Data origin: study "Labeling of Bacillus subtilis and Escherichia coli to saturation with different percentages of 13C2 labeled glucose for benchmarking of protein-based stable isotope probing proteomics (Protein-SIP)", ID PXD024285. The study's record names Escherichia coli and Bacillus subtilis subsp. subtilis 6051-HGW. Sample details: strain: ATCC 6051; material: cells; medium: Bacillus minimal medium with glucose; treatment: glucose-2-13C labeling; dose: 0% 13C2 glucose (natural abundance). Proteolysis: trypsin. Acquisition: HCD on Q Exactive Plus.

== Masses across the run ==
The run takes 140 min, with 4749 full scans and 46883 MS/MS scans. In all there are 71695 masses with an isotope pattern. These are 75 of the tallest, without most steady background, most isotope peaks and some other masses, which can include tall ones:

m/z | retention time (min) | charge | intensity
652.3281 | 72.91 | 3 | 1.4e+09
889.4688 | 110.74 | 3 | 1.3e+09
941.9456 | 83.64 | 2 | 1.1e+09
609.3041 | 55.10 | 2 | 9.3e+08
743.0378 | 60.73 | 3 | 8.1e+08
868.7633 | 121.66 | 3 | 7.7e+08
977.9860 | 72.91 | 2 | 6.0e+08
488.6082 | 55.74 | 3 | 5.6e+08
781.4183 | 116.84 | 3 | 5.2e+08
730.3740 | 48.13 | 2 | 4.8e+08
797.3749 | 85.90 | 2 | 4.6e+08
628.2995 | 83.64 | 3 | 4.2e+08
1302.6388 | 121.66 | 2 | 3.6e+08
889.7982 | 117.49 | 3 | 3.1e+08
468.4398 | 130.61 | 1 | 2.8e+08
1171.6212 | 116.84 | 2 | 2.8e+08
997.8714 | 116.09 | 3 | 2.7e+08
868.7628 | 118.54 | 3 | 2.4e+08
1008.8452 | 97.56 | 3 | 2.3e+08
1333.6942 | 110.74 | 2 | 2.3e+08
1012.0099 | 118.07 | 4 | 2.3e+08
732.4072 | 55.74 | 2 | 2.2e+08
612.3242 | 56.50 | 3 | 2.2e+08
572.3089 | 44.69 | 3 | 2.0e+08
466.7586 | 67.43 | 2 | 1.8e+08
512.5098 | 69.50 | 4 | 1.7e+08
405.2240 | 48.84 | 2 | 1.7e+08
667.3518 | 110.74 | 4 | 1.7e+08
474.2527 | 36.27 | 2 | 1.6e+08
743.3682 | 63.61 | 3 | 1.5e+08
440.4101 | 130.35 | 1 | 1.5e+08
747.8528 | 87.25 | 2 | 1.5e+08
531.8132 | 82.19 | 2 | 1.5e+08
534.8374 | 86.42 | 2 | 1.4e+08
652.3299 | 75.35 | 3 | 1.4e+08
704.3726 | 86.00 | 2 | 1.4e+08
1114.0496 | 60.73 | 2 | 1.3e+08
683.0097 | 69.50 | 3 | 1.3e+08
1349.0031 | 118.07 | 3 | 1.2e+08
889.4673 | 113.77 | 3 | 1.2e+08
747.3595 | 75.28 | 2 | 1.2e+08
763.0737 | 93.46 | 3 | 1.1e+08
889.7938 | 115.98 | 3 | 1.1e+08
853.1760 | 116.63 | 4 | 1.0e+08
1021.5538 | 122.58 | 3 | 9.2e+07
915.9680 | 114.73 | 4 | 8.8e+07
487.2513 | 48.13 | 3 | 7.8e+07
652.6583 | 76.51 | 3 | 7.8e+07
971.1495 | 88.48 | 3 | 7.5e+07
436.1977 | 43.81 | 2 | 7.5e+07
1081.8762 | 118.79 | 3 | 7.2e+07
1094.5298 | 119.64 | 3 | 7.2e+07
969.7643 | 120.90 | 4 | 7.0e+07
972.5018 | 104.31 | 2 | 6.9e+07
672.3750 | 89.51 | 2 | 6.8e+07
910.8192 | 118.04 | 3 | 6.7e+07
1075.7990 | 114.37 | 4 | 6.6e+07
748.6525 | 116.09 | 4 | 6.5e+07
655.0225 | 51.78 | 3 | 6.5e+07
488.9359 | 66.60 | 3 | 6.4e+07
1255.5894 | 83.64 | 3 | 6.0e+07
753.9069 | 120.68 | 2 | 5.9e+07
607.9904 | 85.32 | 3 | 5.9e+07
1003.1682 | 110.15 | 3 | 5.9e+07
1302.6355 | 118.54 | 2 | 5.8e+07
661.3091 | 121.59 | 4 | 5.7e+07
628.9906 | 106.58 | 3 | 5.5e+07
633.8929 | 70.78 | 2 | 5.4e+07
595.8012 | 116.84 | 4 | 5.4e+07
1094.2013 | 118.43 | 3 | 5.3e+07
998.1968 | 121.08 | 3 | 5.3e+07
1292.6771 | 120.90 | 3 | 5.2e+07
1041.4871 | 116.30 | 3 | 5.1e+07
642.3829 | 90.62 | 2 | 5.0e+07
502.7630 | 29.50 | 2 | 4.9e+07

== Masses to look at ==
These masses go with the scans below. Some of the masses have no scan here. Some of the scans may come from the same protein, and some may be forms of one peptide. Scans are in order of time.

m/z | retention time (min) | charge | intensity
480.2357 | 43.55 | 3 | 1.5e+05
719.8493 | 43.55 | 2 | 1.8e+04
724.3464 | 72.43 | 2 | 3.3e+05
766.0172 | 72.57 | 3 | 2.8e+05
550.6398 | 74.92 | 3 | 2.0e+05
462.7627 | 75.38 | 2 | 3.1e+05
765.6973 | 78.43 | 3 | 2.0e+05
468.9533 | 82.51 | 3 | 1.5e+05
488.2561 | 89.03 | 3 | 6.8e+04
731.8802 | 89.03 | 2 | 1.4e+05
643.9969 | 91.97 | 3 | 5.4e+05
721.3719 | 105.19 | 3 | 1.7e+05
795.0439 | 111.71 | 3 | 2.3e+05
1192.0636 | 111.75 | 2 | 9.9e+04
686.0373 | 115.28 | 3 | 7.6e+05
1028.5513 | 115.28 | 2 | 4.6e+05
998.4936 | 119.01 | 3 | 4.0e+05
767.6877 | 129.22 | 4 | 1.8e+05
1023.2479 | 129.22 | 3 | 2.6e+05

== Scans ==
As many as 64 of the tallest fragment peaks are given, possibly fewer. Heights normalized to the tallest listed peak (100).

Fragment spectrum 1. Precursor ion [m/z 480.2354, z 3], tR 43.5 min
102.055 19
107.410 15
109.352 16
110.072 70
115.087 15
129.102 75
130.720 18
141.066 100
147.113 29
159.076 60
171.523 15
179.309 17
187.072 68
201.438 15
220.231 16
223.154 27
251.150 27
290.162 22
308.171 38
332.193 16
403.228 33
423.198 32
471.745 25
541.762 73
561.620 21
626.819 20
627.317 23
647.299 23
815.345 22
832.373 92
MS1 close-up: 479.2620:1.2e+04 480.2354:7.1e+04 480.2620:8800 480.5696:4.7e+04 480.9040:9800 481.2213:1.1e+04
Ion assignments: 147.113 (y1) | 332.193 (y3) | 403.228 (y4) | 647.299 (y6) | 832.373 (y8) | 541.762 (y10 2+) | 626.819 (y12 2+) | 187.072 (b2) | 129.102 (y1-H2O) | 815.345 (y8-NH3) | 159.076 (a2) | 223.154 (int IH-CO) | 251.150 (int IH) | 308.171 (int GIH) | 423.198 (int DGIH) | 102.055 (Imm-E) | 110.072 (Imm-H) | 627.317 (y12 2+ M+1)
What it could be:
* ADGIHIGQEDANAK (prob. 99%)
Protein: Thiamine-phosphate synthase (thiE, P39594)

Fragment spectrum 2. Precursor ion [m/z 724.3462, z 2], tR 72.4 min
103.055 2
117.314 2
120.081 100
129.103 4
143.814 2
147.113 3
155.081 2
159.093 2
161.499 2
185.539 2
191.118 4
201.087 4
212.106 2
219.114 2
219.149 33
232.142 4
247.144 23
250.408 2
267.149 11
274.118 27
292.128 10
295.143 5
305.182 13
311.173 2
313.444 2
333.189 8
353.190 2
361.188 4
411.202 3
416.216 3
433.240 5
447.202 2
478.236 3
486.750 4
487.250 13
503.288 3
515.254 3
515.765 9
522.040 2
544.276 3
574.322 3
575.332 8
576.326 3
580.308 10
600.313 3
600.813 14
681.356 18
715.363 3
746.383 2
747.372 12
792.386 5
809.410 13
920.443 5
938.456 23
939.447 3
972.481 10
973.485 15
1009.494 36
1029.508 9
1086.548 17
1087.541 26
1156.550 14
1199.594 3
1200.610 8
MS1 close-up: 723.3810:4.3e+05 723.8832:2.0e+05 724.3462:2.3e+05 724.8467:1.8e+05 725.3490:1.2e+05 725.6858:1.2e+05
Ion assignments: 147.113 (y1) | 305.182 (y3) | 433.240 (y4) | 580.308 (y5) | 681.356 (y6) | 809.410 (y7) | 938.456 (y8) | 1009.494 (y9) | 292.128 (b3) | 129.103 (y1-H2O) | 416.216 (y4-NH3) | 792.386 (y7-NH3) | 920.443 (y8-H2O) | 274.118 (b3-H2O) | 191.118 (int FA-CO) | 201.087 (int AE) | 219.114 (int FA) | 267.149 (int FF-CO) | 295.143 (int FF) | 120.081 (Imm-F)
What it could be:
* GSFFAEQTFQGTK (prob. 99%)
Protein: Acetylglutamate kinase (argB, P68729)

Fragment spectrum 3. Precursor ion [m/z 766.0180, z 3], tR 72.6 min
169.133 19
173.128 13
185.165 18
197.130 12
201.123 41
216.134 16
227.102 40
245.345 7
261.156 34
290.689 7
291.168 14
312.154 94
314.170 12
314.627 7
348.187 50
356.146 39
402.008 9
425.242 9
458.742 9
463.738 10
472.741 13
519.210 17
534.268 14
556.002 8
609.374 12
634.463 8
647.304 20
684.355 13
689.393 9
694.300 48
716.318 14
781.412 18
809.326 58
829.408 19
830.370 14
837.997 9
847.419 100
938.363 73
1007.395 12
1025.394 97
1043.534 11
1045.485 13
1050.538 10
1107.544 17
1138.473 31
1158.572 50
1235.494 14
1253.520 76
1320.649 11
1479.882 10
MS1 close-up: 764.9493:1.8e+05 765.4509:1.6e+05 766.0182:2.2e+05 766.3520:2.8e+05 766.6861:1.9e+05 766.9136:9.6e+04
Ion assignments: 261.156 (y2) | 348.187 (y3) | 534.268 (y4) | 694.300 (y5) | 809.326 (y6) | 938.363 (y7) | 1025.394 (y8) | 1138.473 (y9) | 1253.520 (y10) | 201.123 (b2) | 684.355 (b6) | 847.419 (b7) | 472.741 (b8 2+) | 1043.534 (b9) | 1158.572 (b10) | 1007.395 (y8-H2O) | 1235.494 (y10-H2O) | 716.318 (y12-H2O 2+) | 829.408 (b7-H2O) | 463.738 (b8-H2O 2+) | 173.128 (a2) | 169.133 (int PV-CO) | 197.130 (int PV) | 216.134 (int SK) | 227.102 (int PE) | 312.154 (int PVD) | 356.146 (int PEE) | 425.242 (int PVDL) | 519.210 (int PEEY)
What it could be:
* ISKPEEYPVDLSEDC(cam)WSNK (prob. 99%)
Protein: Nicotinate phosphoribosyltransferase (pncB, O32090)

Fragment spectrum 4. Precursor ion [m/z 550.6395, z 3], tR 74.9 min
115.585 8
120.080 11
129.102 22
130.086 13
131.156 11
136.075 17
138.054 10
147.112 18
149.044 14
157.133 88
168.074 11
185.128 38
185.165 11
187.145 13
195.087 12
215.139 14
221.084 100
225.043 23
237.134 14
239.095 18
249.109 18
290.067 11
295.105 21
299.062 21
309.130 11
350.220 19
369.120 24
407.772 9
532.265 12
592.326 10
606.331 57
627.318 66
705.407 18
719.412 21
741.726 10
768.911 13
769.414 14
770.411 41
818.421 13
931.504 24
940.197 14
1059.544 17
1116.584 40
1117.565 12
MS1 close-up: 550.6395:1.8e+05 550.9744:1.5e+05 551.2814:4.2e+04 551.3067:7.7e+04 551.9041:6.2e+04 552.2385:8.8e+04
Ion assignments: 147.112 (y1) | 606.331 (y5) | 719.412 (y6) | 1059.544 (y10) | 1116.584 (y11) | 627.318 (y12 2+) | 768.911 (y15 2+) | 185.128 (b2) | 705.407 (b8) | 931.504 (b10) | 129.102 (y1-H2O) | 130.086 (y1-NH3) | 157.133 (a2) | 187.145 (int IT-CO) | 195.087 (int HG) | 215.139 (int IT) | 237.134 (int VH) | 309.130 (int HGGG) | 350.220 (int IVH) | 769.414 (y15 2+ M+1)
What it could be:
* LAIVHGGGPEITNMLK (prob. 99%)
Protein: Acetylglutamate kinase (argB, P68729)

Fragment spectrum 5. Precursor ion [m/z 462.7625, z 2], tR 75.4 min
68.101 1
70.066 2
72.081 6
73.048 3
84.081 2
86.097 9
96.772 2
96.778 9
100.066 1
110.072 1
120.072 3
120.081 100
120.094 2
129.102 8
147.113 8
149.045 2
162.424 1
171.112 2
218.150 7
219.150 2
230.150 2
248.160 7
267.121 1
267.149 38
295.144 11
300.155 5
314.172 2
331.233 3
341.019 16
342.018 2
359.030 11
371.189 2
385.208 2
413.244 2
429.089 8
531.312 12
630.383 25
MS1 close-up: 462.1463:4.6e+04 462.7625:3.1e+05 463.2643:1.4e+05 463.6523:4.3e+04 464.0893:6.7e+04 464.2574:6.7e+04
Ion assignments: 147.113 (y1) | 218.150 (y2) | 331.233 (y3) | 531.312 (y5) | 630.383 (y6) | 295.144 (b2) | 129.102 (y1-H2O) | 267.149 (a2) | 171.112 (int VA) | 300.155 (int VAE) | 314.172 (int AEL) | 385.208 (int AELA) | 72.081 (Imm-V) | 84.081 (Imm-K-NH3) | 86.097 (Imm-L/I) | 120.081 (Imm-F)
What it could be:
* FFVAELAK (prob. 99%)
Protein: Acetylglutamate kinase (argB, P68729)

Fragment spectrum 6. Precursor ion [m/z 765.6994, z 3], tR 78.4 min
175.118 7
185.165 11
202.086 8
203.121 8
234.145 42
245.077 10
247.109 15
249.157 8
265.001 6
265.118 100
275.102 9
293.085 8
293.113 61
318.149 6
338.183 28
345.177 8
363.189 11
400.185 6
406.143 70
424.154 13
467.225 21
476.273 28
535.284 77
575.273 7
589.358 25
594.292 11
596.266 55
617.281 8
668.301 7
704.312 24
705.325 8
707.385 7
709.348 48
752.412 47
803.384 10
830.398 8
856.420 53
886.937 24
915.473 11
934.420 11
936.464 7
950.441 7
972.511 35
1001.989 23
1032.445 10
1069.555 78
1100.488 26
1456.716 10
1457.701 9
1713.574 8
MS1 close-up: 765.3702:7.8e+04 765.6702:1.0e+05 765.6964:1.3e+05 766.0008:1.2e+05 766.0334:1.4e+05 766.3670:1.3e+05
Ion assignments: 234.145 (y2) | 363.189 (y3) | 476.273 (y4) | 589.358 (y5) | 752.412 (y6) | 915.473 (y7) | 972.511 (y8) | 1069.555 (y9) | 535.284 (y9 2+) | 886.937 (y15 2+) | 936.464 (y16 2+) | 1001.989 (y17 2+) | 293.113 (b2) | 424.154 (b3) | 345.177 (y3-H2O) | 275.102 (b2-H2O) | 406.143 (b3-H2O) | 950.441 (b8-H2O) | 265.118 (a2) | 318.149 (int MVS) | 594.292 (int PGYYL)
What it could be:
* EYMVSTKEEEPGYYLLESK (prob. 99%)
Protein: Putative lipoprotein YvcA (yvcA, O06965)

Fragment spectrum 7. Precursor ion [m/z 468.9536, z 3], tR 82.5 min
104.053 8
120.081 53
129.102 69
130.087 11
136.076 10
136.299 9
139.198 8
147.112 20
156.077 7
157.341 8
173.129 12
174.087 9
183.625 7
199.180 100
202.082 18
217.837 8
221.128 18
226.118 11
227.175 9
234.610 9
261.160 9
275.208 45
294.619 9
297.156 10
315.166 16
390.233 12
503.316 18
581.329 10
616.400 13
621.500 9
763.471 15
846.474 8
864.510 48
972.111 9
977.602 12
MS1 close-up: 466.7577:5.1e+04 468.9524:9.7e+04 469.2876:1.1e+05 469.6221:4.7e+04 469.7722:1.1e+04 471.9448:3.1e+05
Ion assignments: 147.112 (y1) | 275.208 (y2) | 390.233 (y3) | 503.316 (y4) | 616.400 (y5) | 763.471 (y6) | 864.510 (y7) | 977.602 (y8) | 227.175 (b2) | 129.102 (y1-H2O) | 130.087 (y1-NH3) | 581.329 (y10-NH3 2+) | 199.180 (a2) | 174.087 (int NS-CO) | 202.082 (int NS) | 261.160 (int FL) | 297.156 (int INS-H2O) | 315.166 (int INS) | 120.081 (Imm-F)
What it could be:
* LINSITFLIDKK (prob. 99%)
Protein: Putative lipoprotein YvcA (yvcA, O06965)

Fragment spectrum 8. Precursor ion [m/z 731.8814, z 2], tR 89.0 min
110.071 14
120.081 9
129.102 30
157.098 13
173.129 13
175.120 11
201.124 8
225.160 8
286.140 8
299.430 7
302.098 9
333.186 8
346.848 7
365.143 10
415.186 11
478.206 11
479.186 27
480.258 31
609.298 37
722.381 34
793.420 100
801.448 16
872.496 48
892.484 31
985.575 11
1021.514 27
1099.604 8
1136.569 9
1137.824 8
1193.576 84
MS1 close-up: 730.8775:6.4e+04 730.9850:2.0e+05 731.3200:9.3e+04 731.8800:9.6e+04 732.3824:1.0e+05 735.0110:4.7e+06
Ion assignments: 175.120 (y1) | 333.186 (y3) | 480.258 (y4) | 609.298 (y5) | 722.381 (y6) | 793.420 (y7) | 892.484 (y8) | 1021.514 (y9) | 1136.569 (y10) | 1193.576 (y11) | 157.098 (b2) | 129.102 (a2) | 286.140 (int IGD) | 302.098 (int GDE) | 120.081 (Imm-F)
What it could be:
* GVIGDEVALEFGTR (prob. 99%)
Protein: Nicotinate phosphoribosyltransferase (pncB, O32090)

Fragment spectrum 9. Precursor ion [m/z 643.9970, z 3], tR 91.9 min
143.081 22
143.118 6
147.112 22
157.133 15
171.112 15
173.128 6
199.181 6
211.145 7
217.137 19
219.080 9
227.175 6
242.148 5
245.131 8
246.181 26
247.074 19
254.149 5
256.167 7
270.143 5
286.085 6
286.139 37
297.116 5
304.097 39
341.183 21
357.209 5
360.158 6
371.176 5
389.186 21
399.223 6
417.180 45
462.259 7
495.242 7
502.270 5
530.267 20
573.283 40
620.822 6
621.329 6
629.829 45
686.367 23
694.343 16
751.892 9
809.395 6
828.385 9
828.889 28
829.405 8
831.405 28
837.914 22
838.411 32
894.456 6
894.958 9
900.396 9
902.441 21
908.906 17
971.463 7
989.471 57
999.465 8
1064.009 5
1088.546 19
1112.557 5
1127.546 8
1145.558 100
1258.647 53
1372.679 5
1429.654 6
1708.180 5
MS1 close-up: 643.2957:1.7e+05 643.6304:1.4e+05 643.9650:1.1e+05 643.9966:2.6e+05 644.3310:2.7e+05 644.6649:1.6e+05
Ion assignments: 147.112 (y1) | 246.181 (y2) | 462.259 (y4) | 694.343 (y6) | 831.405 (y7) | 902.441 (y8) | 989.471 (y9) | 495.242 (y9 2+) | 1088.546 (y10) | 1145.558 (y11) | 573.283 (y11 2+) | 1258.647 (y12) | 629.829 (y12 2+) | 686.367 (y13 2+) | 751.892 (y14 2+) | 809.395 (y15 2+) | 837.914 (y16 2+) | 894.456 (y17 2+) | 143.081 (b2) | 256.167 (b3) | 357.209 (y3-H2O) | 971.463 (y9-H2O) | 1127.546 (y11-H2O) | 620.822 (y12-H2O 2+) | 829.405 (y16-NH3 2+) | 143.118 (int IG-CO) | 171.112 (int IG) | 199.181 (int IL-CO) | 217.137 (int MI-CO) | 219.080 (int MS) | 227.175 (int IL) | 242.148 (int AIG) | 245.131 (int MI) | 247.074 (int DM) | 286.139 (int IGD) | 304.097 (int GDM) | 360.158 (int DMI) | 417.180 (int IGDM) | 621.329 (y12-H2O 2+ M+1) | 838.411 (y16 2+ M+1) | 894.958 (y17 2+ M+1)
What it could be:
* AAIGDMILGVSAHTMSEVK (prob. 99%)
Protein: Thiamine-phosphate synthase (thiE, P39594)

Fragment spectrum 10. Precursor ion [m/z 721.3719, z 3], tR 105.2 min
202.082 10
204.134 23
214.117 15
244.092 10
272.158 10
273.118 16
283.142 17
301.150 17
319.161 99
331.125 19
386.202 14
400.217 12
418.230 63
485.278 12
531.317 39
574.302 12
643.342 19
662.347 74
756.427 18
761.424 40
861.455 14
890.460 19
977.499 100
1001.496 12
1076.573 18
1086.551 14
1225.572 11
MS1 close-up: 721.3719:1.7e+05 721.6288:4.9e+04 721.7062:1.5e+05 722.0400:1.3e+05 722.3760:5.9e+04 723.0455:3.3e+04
Ion assignments: 204.134 (y2) | 319.161 (y3) | 418.230 (y4) | 531.317 (y5) | 662.347 (y6) | 761.424 (y7) | 890.460 (y8) | 977.499 (y9) | 1076.573 (y10) | 214.117 (b2) | 301.150 (b3) | 485.278 (b5) | 643.342 (b7) | 756.427 (b8) | 1086.551 (b11) | 400.217 (y4-H2O) | 283.142 (b3-H2O) | 202.082 (int NS) | 244.092 (int DQ) | 273.118 (int NSA) | 331.125 (int SDQ) | 386.202 (int NSAL)
What it could be:
* VNSALSALSDQVSEVMIVN(deam)GK (prob. 98%)
Protein: Acetylglutamate kinase (argB, P68729)

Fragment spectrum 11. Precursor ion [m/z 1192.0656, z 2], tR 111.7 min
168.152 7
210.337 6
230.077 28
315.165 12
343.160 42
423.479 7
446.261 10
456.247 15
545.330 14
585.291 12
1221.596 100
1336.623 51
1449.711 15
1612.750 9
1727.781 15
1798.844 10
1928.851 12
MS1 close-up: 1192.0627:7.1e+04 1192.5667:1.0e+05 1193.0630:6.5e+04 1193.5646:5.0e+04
Ion assignments: 446.261 (y4) | 545.330 (y5) | 1221.596 (y11) | 1336.623 (y12) | 1449.711 (y13) | 1612.750 (y14) | 1727.781 (y15) | 1798.844 (y16) | 230.077 (b3) | 343.160 (b4) | 456.247 (b5) | 585.291 (b6) | 315.165 (a4)
What it could be:
* DGGLLEADYLDPETYGEVGEIK (prob. 99%)
Protein: Acetylglutamate kinase (argB, P68729)

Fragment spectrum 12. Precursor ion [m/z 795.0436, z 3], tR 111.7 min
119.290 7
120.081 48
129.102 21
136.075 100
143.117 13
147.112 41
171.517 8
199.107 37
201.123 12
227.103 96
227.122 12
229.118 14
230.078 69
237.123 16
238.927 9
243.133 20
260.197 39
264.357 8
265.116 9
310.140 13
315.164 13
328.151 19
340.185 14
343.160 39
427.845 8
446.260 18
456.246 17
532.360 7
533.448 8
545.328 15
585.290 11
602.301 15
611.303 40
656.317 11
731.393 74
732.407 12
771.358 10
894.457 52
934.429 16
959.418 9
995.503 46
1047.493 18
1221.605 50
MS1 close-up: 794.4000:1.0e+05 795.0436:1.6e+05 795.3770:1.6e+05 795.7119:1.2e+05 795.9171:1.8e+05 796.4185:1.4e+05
Same neutral mass as scan 11, at another charge and at about the same time. The peaks in common include scan 11's b3, b4, b5, b6, y4, y5 and y11.
Ion assignments: 147.112 (y1) | 260.197 (y2) | 446.260 (y4) | 545.328 (y5) | 731.393 (y7) | 894.457 (y8) | 995.503 (y9) | 1221.605 (y11) | 611.303 (y11 2+) | 230.078 (b3) | 343.160 (b4) | 456.246 (b5) | 585.290 (b6) | 656.317 (b7) | 771.358 (b8) | 934.429 (b9) | 1047.493 (b10) | 129.102 (y1-H2O) | 602.301 (y11-H2O 2+) | 315.164 (a4) | 199.107 (int PE-CO) | 201.123 (int LD-CO) | 227.103 (int PE) | 229.118 (int LD) | 237.123 (int TY-CO) | 243.133 (int LE) | 265.116 (int TY) | 310.140 (int PET-H2O) | 328.151 (int PET) | 136.075 (Imm-Y)
What it could be:
* DGGLLEADYLDPETYGEVGEIK (prob. 99%)
Protein: Acetylglutamate kinase (argB, P68729)

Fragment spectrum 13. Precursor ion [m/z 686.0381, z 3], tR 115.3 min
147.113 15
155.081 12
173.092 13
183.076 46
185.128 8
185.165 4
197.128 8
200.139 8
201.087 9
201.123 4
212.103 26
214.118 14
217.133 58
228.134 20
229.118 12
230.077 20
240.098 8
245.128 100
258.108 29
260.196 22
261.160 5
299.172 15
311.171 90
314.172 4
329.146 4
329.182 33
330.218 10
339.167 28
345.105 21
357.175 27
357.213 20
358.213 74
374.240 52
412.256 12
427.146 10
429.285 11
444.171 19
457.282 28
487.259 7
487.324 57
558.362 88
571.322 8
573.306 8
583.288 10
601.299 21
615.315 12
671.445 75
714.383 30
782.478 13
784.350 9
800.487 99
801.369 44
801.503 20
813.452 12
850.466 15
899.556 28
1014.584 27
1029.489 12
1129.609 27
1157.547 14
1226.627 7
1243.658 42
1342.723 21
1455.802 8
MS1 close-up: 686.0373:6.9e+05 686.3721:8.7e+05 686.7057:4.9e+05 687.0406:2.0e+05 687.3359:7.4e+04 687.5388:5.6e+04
Ion assignments: 147.113 (y1) | 260.196 (y2) | 374.240 (y3) | 487.324 (y4) | 558.362 (y5) | 671.445 (y6) | 800.487 (y7) | 899.556 (y8) | 1014.584 (y9) | 1129.609 (y10) | 1243.658 (y11) | 1342.723 (y12) | 1455.802 (y13) | 850.466 (y15 2+) | 201.087 (b2) | 258.108 (b3) | 357.175 (b4) | 601.299 (b6) | 714.383 (b7) | 813.452 (b8) | 1157.547 (b11) | 357.213 (y3-NH3) | 782.478 (y7-H2O) | 1226.627 (y11-NH3) | 183.076 (b2-H2O) | 240.098 (b3-H2O) | 339.167 (b4-H2O) | 583.288 (b6-H2O) | 173.092 (a2) | 329.182 (a4) | 573.306 (a6) | 185.128 (int LA) | 197.128 (int VP) | 200.139 (int LN-CO) | 201.123 (int VE-CO) | 214.118 (int VN) | 217.133 (int PF-CO) | 228.134 (int LN) | 229.118 (int VE) | 230.077 (int ND) | 245.128 (int PF) | 261.160 (int FI) | 299.172 (int ALN) | 314.172 (int ELA) | 329.146 (int VND) | 345.105 (int NDD) | 358.213 (int PFI) | 412.256 (int LALN) | 444.171 (int VNDD) | 457.282 (int VPFI) | 571.322 (int PFIVN)
What it could be:
* EAGVPFIVNDDVELALNLK (prob. 99%)
Protein: Thiamine-phosphate synthase (thiE, P39594)

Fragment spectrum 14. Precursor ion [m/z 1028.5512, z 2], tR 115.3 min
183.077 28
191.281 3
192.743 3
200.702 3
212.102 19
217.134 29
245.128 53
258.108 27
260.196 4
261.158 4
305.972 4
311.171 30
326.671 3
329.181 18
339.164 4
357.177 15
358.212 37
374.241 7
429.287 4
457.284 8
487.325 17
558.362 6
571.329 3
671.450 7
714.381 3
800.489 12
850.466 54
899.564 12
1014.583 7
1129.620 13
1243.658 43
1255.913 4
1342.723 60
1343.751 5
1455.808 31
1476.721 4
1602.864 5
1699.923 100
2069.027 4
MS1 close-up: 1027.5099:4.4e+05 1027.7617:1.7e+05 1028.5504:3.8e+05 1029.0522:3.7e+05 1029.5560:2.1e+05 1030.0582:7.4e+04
Same neutral mass as scan 13, at another charge and at about the same time. The peaks in common include that scan's y7, y8, y9, y10, y11, y12, y13 and y15 2+.
Ion assignments: 260.196 (y2) | 374.241 (y3) | 487.325 (y4) | 558.362 (y5) | 671.450 (y6) | 800.489 (y7) | 899.564 (y8) | 1014.583 (y9) | 1129.620 (y10) | 1243.658 (y11) | 1342.723 (y12) | 1455.808 (y13) | 1602.864 (y14) | 1699.923 (y15) | 850.466 (y15 2+) | 258.108 (b3) | 357.177 (b4) | 714.381 (b7) | 183.077 (b2-H2O) | 339.164 (b4-H2O) | 329.181 (a4) | 217.134 (int PF-CO) | 245.128 (int PF) | 261.158 (int FI) | 358.212 (int PFI) | 457.284 (int VPFI)
What it could be:
* EAGVPFIVNDDVELALNLK (prob. 99%)
Protein: Thiamine-phosphate synthase (thiE, P39594)

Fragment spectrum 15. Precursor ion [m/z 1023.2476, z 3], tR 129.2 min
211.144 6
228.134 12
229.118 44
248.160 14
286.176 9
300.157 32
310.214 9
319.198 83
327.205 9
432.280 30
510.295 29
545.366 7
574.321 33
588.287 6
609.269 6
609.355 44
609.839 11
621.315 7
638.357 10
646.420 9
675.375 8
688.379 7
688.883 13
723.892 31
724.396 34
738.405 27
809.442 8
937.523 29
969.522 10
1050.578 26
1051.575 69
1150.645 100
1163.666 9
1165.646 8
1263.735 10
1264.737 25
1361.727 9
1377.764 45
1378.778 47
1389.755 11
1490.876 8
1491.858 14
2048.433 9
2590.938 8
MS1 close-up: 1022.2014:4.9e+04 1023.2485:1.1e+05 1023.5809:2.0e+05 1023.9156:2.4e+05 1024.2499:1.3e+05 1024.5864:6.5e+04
Ion assignments: 248.160 (y2) | 319.198 (y3) | 432.280 (y4) | 545.366 (y5) | 646.420 (y6) | 937.523 (y8) | 1051.575 (y9) | 1150.645 (y10) | 1263.735 (y11) | 1377.764 (y12) | 1490.876 (y13) | 229.118 (b2) | 300.157 (b3) | 510.295 (b5) | 609.355 (b6) | 738.405 (b7) | 809.442 (b8) | 1050.578 (b10) | 1163.666 (b11) | 211.144 (int PL) | 228.134 (int LN) | 286.176 (int TAL) | 310.214 (int PLV) | 327.205 (int NIV) | 1378.778 (y12 M+1)
What it could be:
* VEAPLVEAQLIETALLNIVNYQTLIATK (prob. 99%)
Protein: Nicotinate phosphoribosyltransferase (pncB, O32090)

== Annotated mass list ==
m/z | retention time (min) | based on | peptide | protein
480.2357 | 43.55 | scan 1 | ADGIHIGQEDANAK | thiE
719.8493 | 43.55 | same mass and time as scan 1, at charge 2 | ADGIHIGQEDANAK | thiE
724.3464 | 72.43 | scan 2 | GSFFAEQTFQGTK | argB
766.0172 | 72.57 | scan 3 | ISKPEEYPVDLSEDC(cam)WSNK | pncB
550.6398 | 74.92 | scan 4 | LAIVHGGGPEITNMLK | argB
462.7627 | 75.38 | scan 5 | FFVAELAK | argB
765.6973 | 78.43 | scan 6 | EYMVSTKEEEPGYYLLESK | yvcA
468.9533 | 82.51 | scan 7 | LINSITFLIDKK | yvcA
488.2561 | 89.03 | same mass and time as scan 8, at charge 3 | GVIGDEVALEFGTR | pncB
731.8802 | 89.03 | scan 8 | GVIGDEVALEFGTR | pncB
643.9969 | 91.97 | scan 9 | AAIGDMILGVSAHTMSEVK | thiE
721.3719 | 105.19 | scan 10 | VNSALSALSDQVSEVMIVN(deam)GK | argB
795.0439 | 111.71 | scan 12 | DGGLLEADYLDPETYGEVGEIK | argB
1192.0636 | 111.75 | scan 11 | DGGLLEADYLDPETYGEVGEIK | argB
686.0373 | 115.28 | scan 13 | EAGVPFIVNDDVELALNLK | thiE
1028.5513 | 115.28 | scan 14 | EAGVPFIVNDDVELALNLK | thiE
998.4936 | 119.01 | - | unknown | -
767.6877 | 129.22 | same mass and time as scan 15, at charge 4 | VEAPLVEAQLIETALLNIVNYQTLIATK | pncB
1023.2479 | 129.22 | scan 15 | VEAPLVEAQLIETALLNIVNYQTLIATK | pncB

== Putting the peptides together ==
- Scans 1, 9, 13 and 14: 3 peptides of Thiamine-phosphate synthase (thiE, P39594). These scans cover residues 71-103 and 107-125 of its 222 residues.
- Scans 2, 4, 5, 10, 11 and 12: 5 peptides of Acetylglutamate kinase (argB, P68729). These scans cover residues 35-50, 84-91, 103-124 and 216-249 of its 258 residues.
- Scans 3, 8 and 15: 3 peptides of Nicotinate phosphoribosyltransferase (pncB, O32090). These scans cover residues 118-145, 151-164 and 454-472 of its 490 residues.
- Scans 6 and 7: 2 peptides of Putative lipoprotein YvcA (yvcA, O06965). These scans cover residues 60-78 and 228-239 of its 241 residues.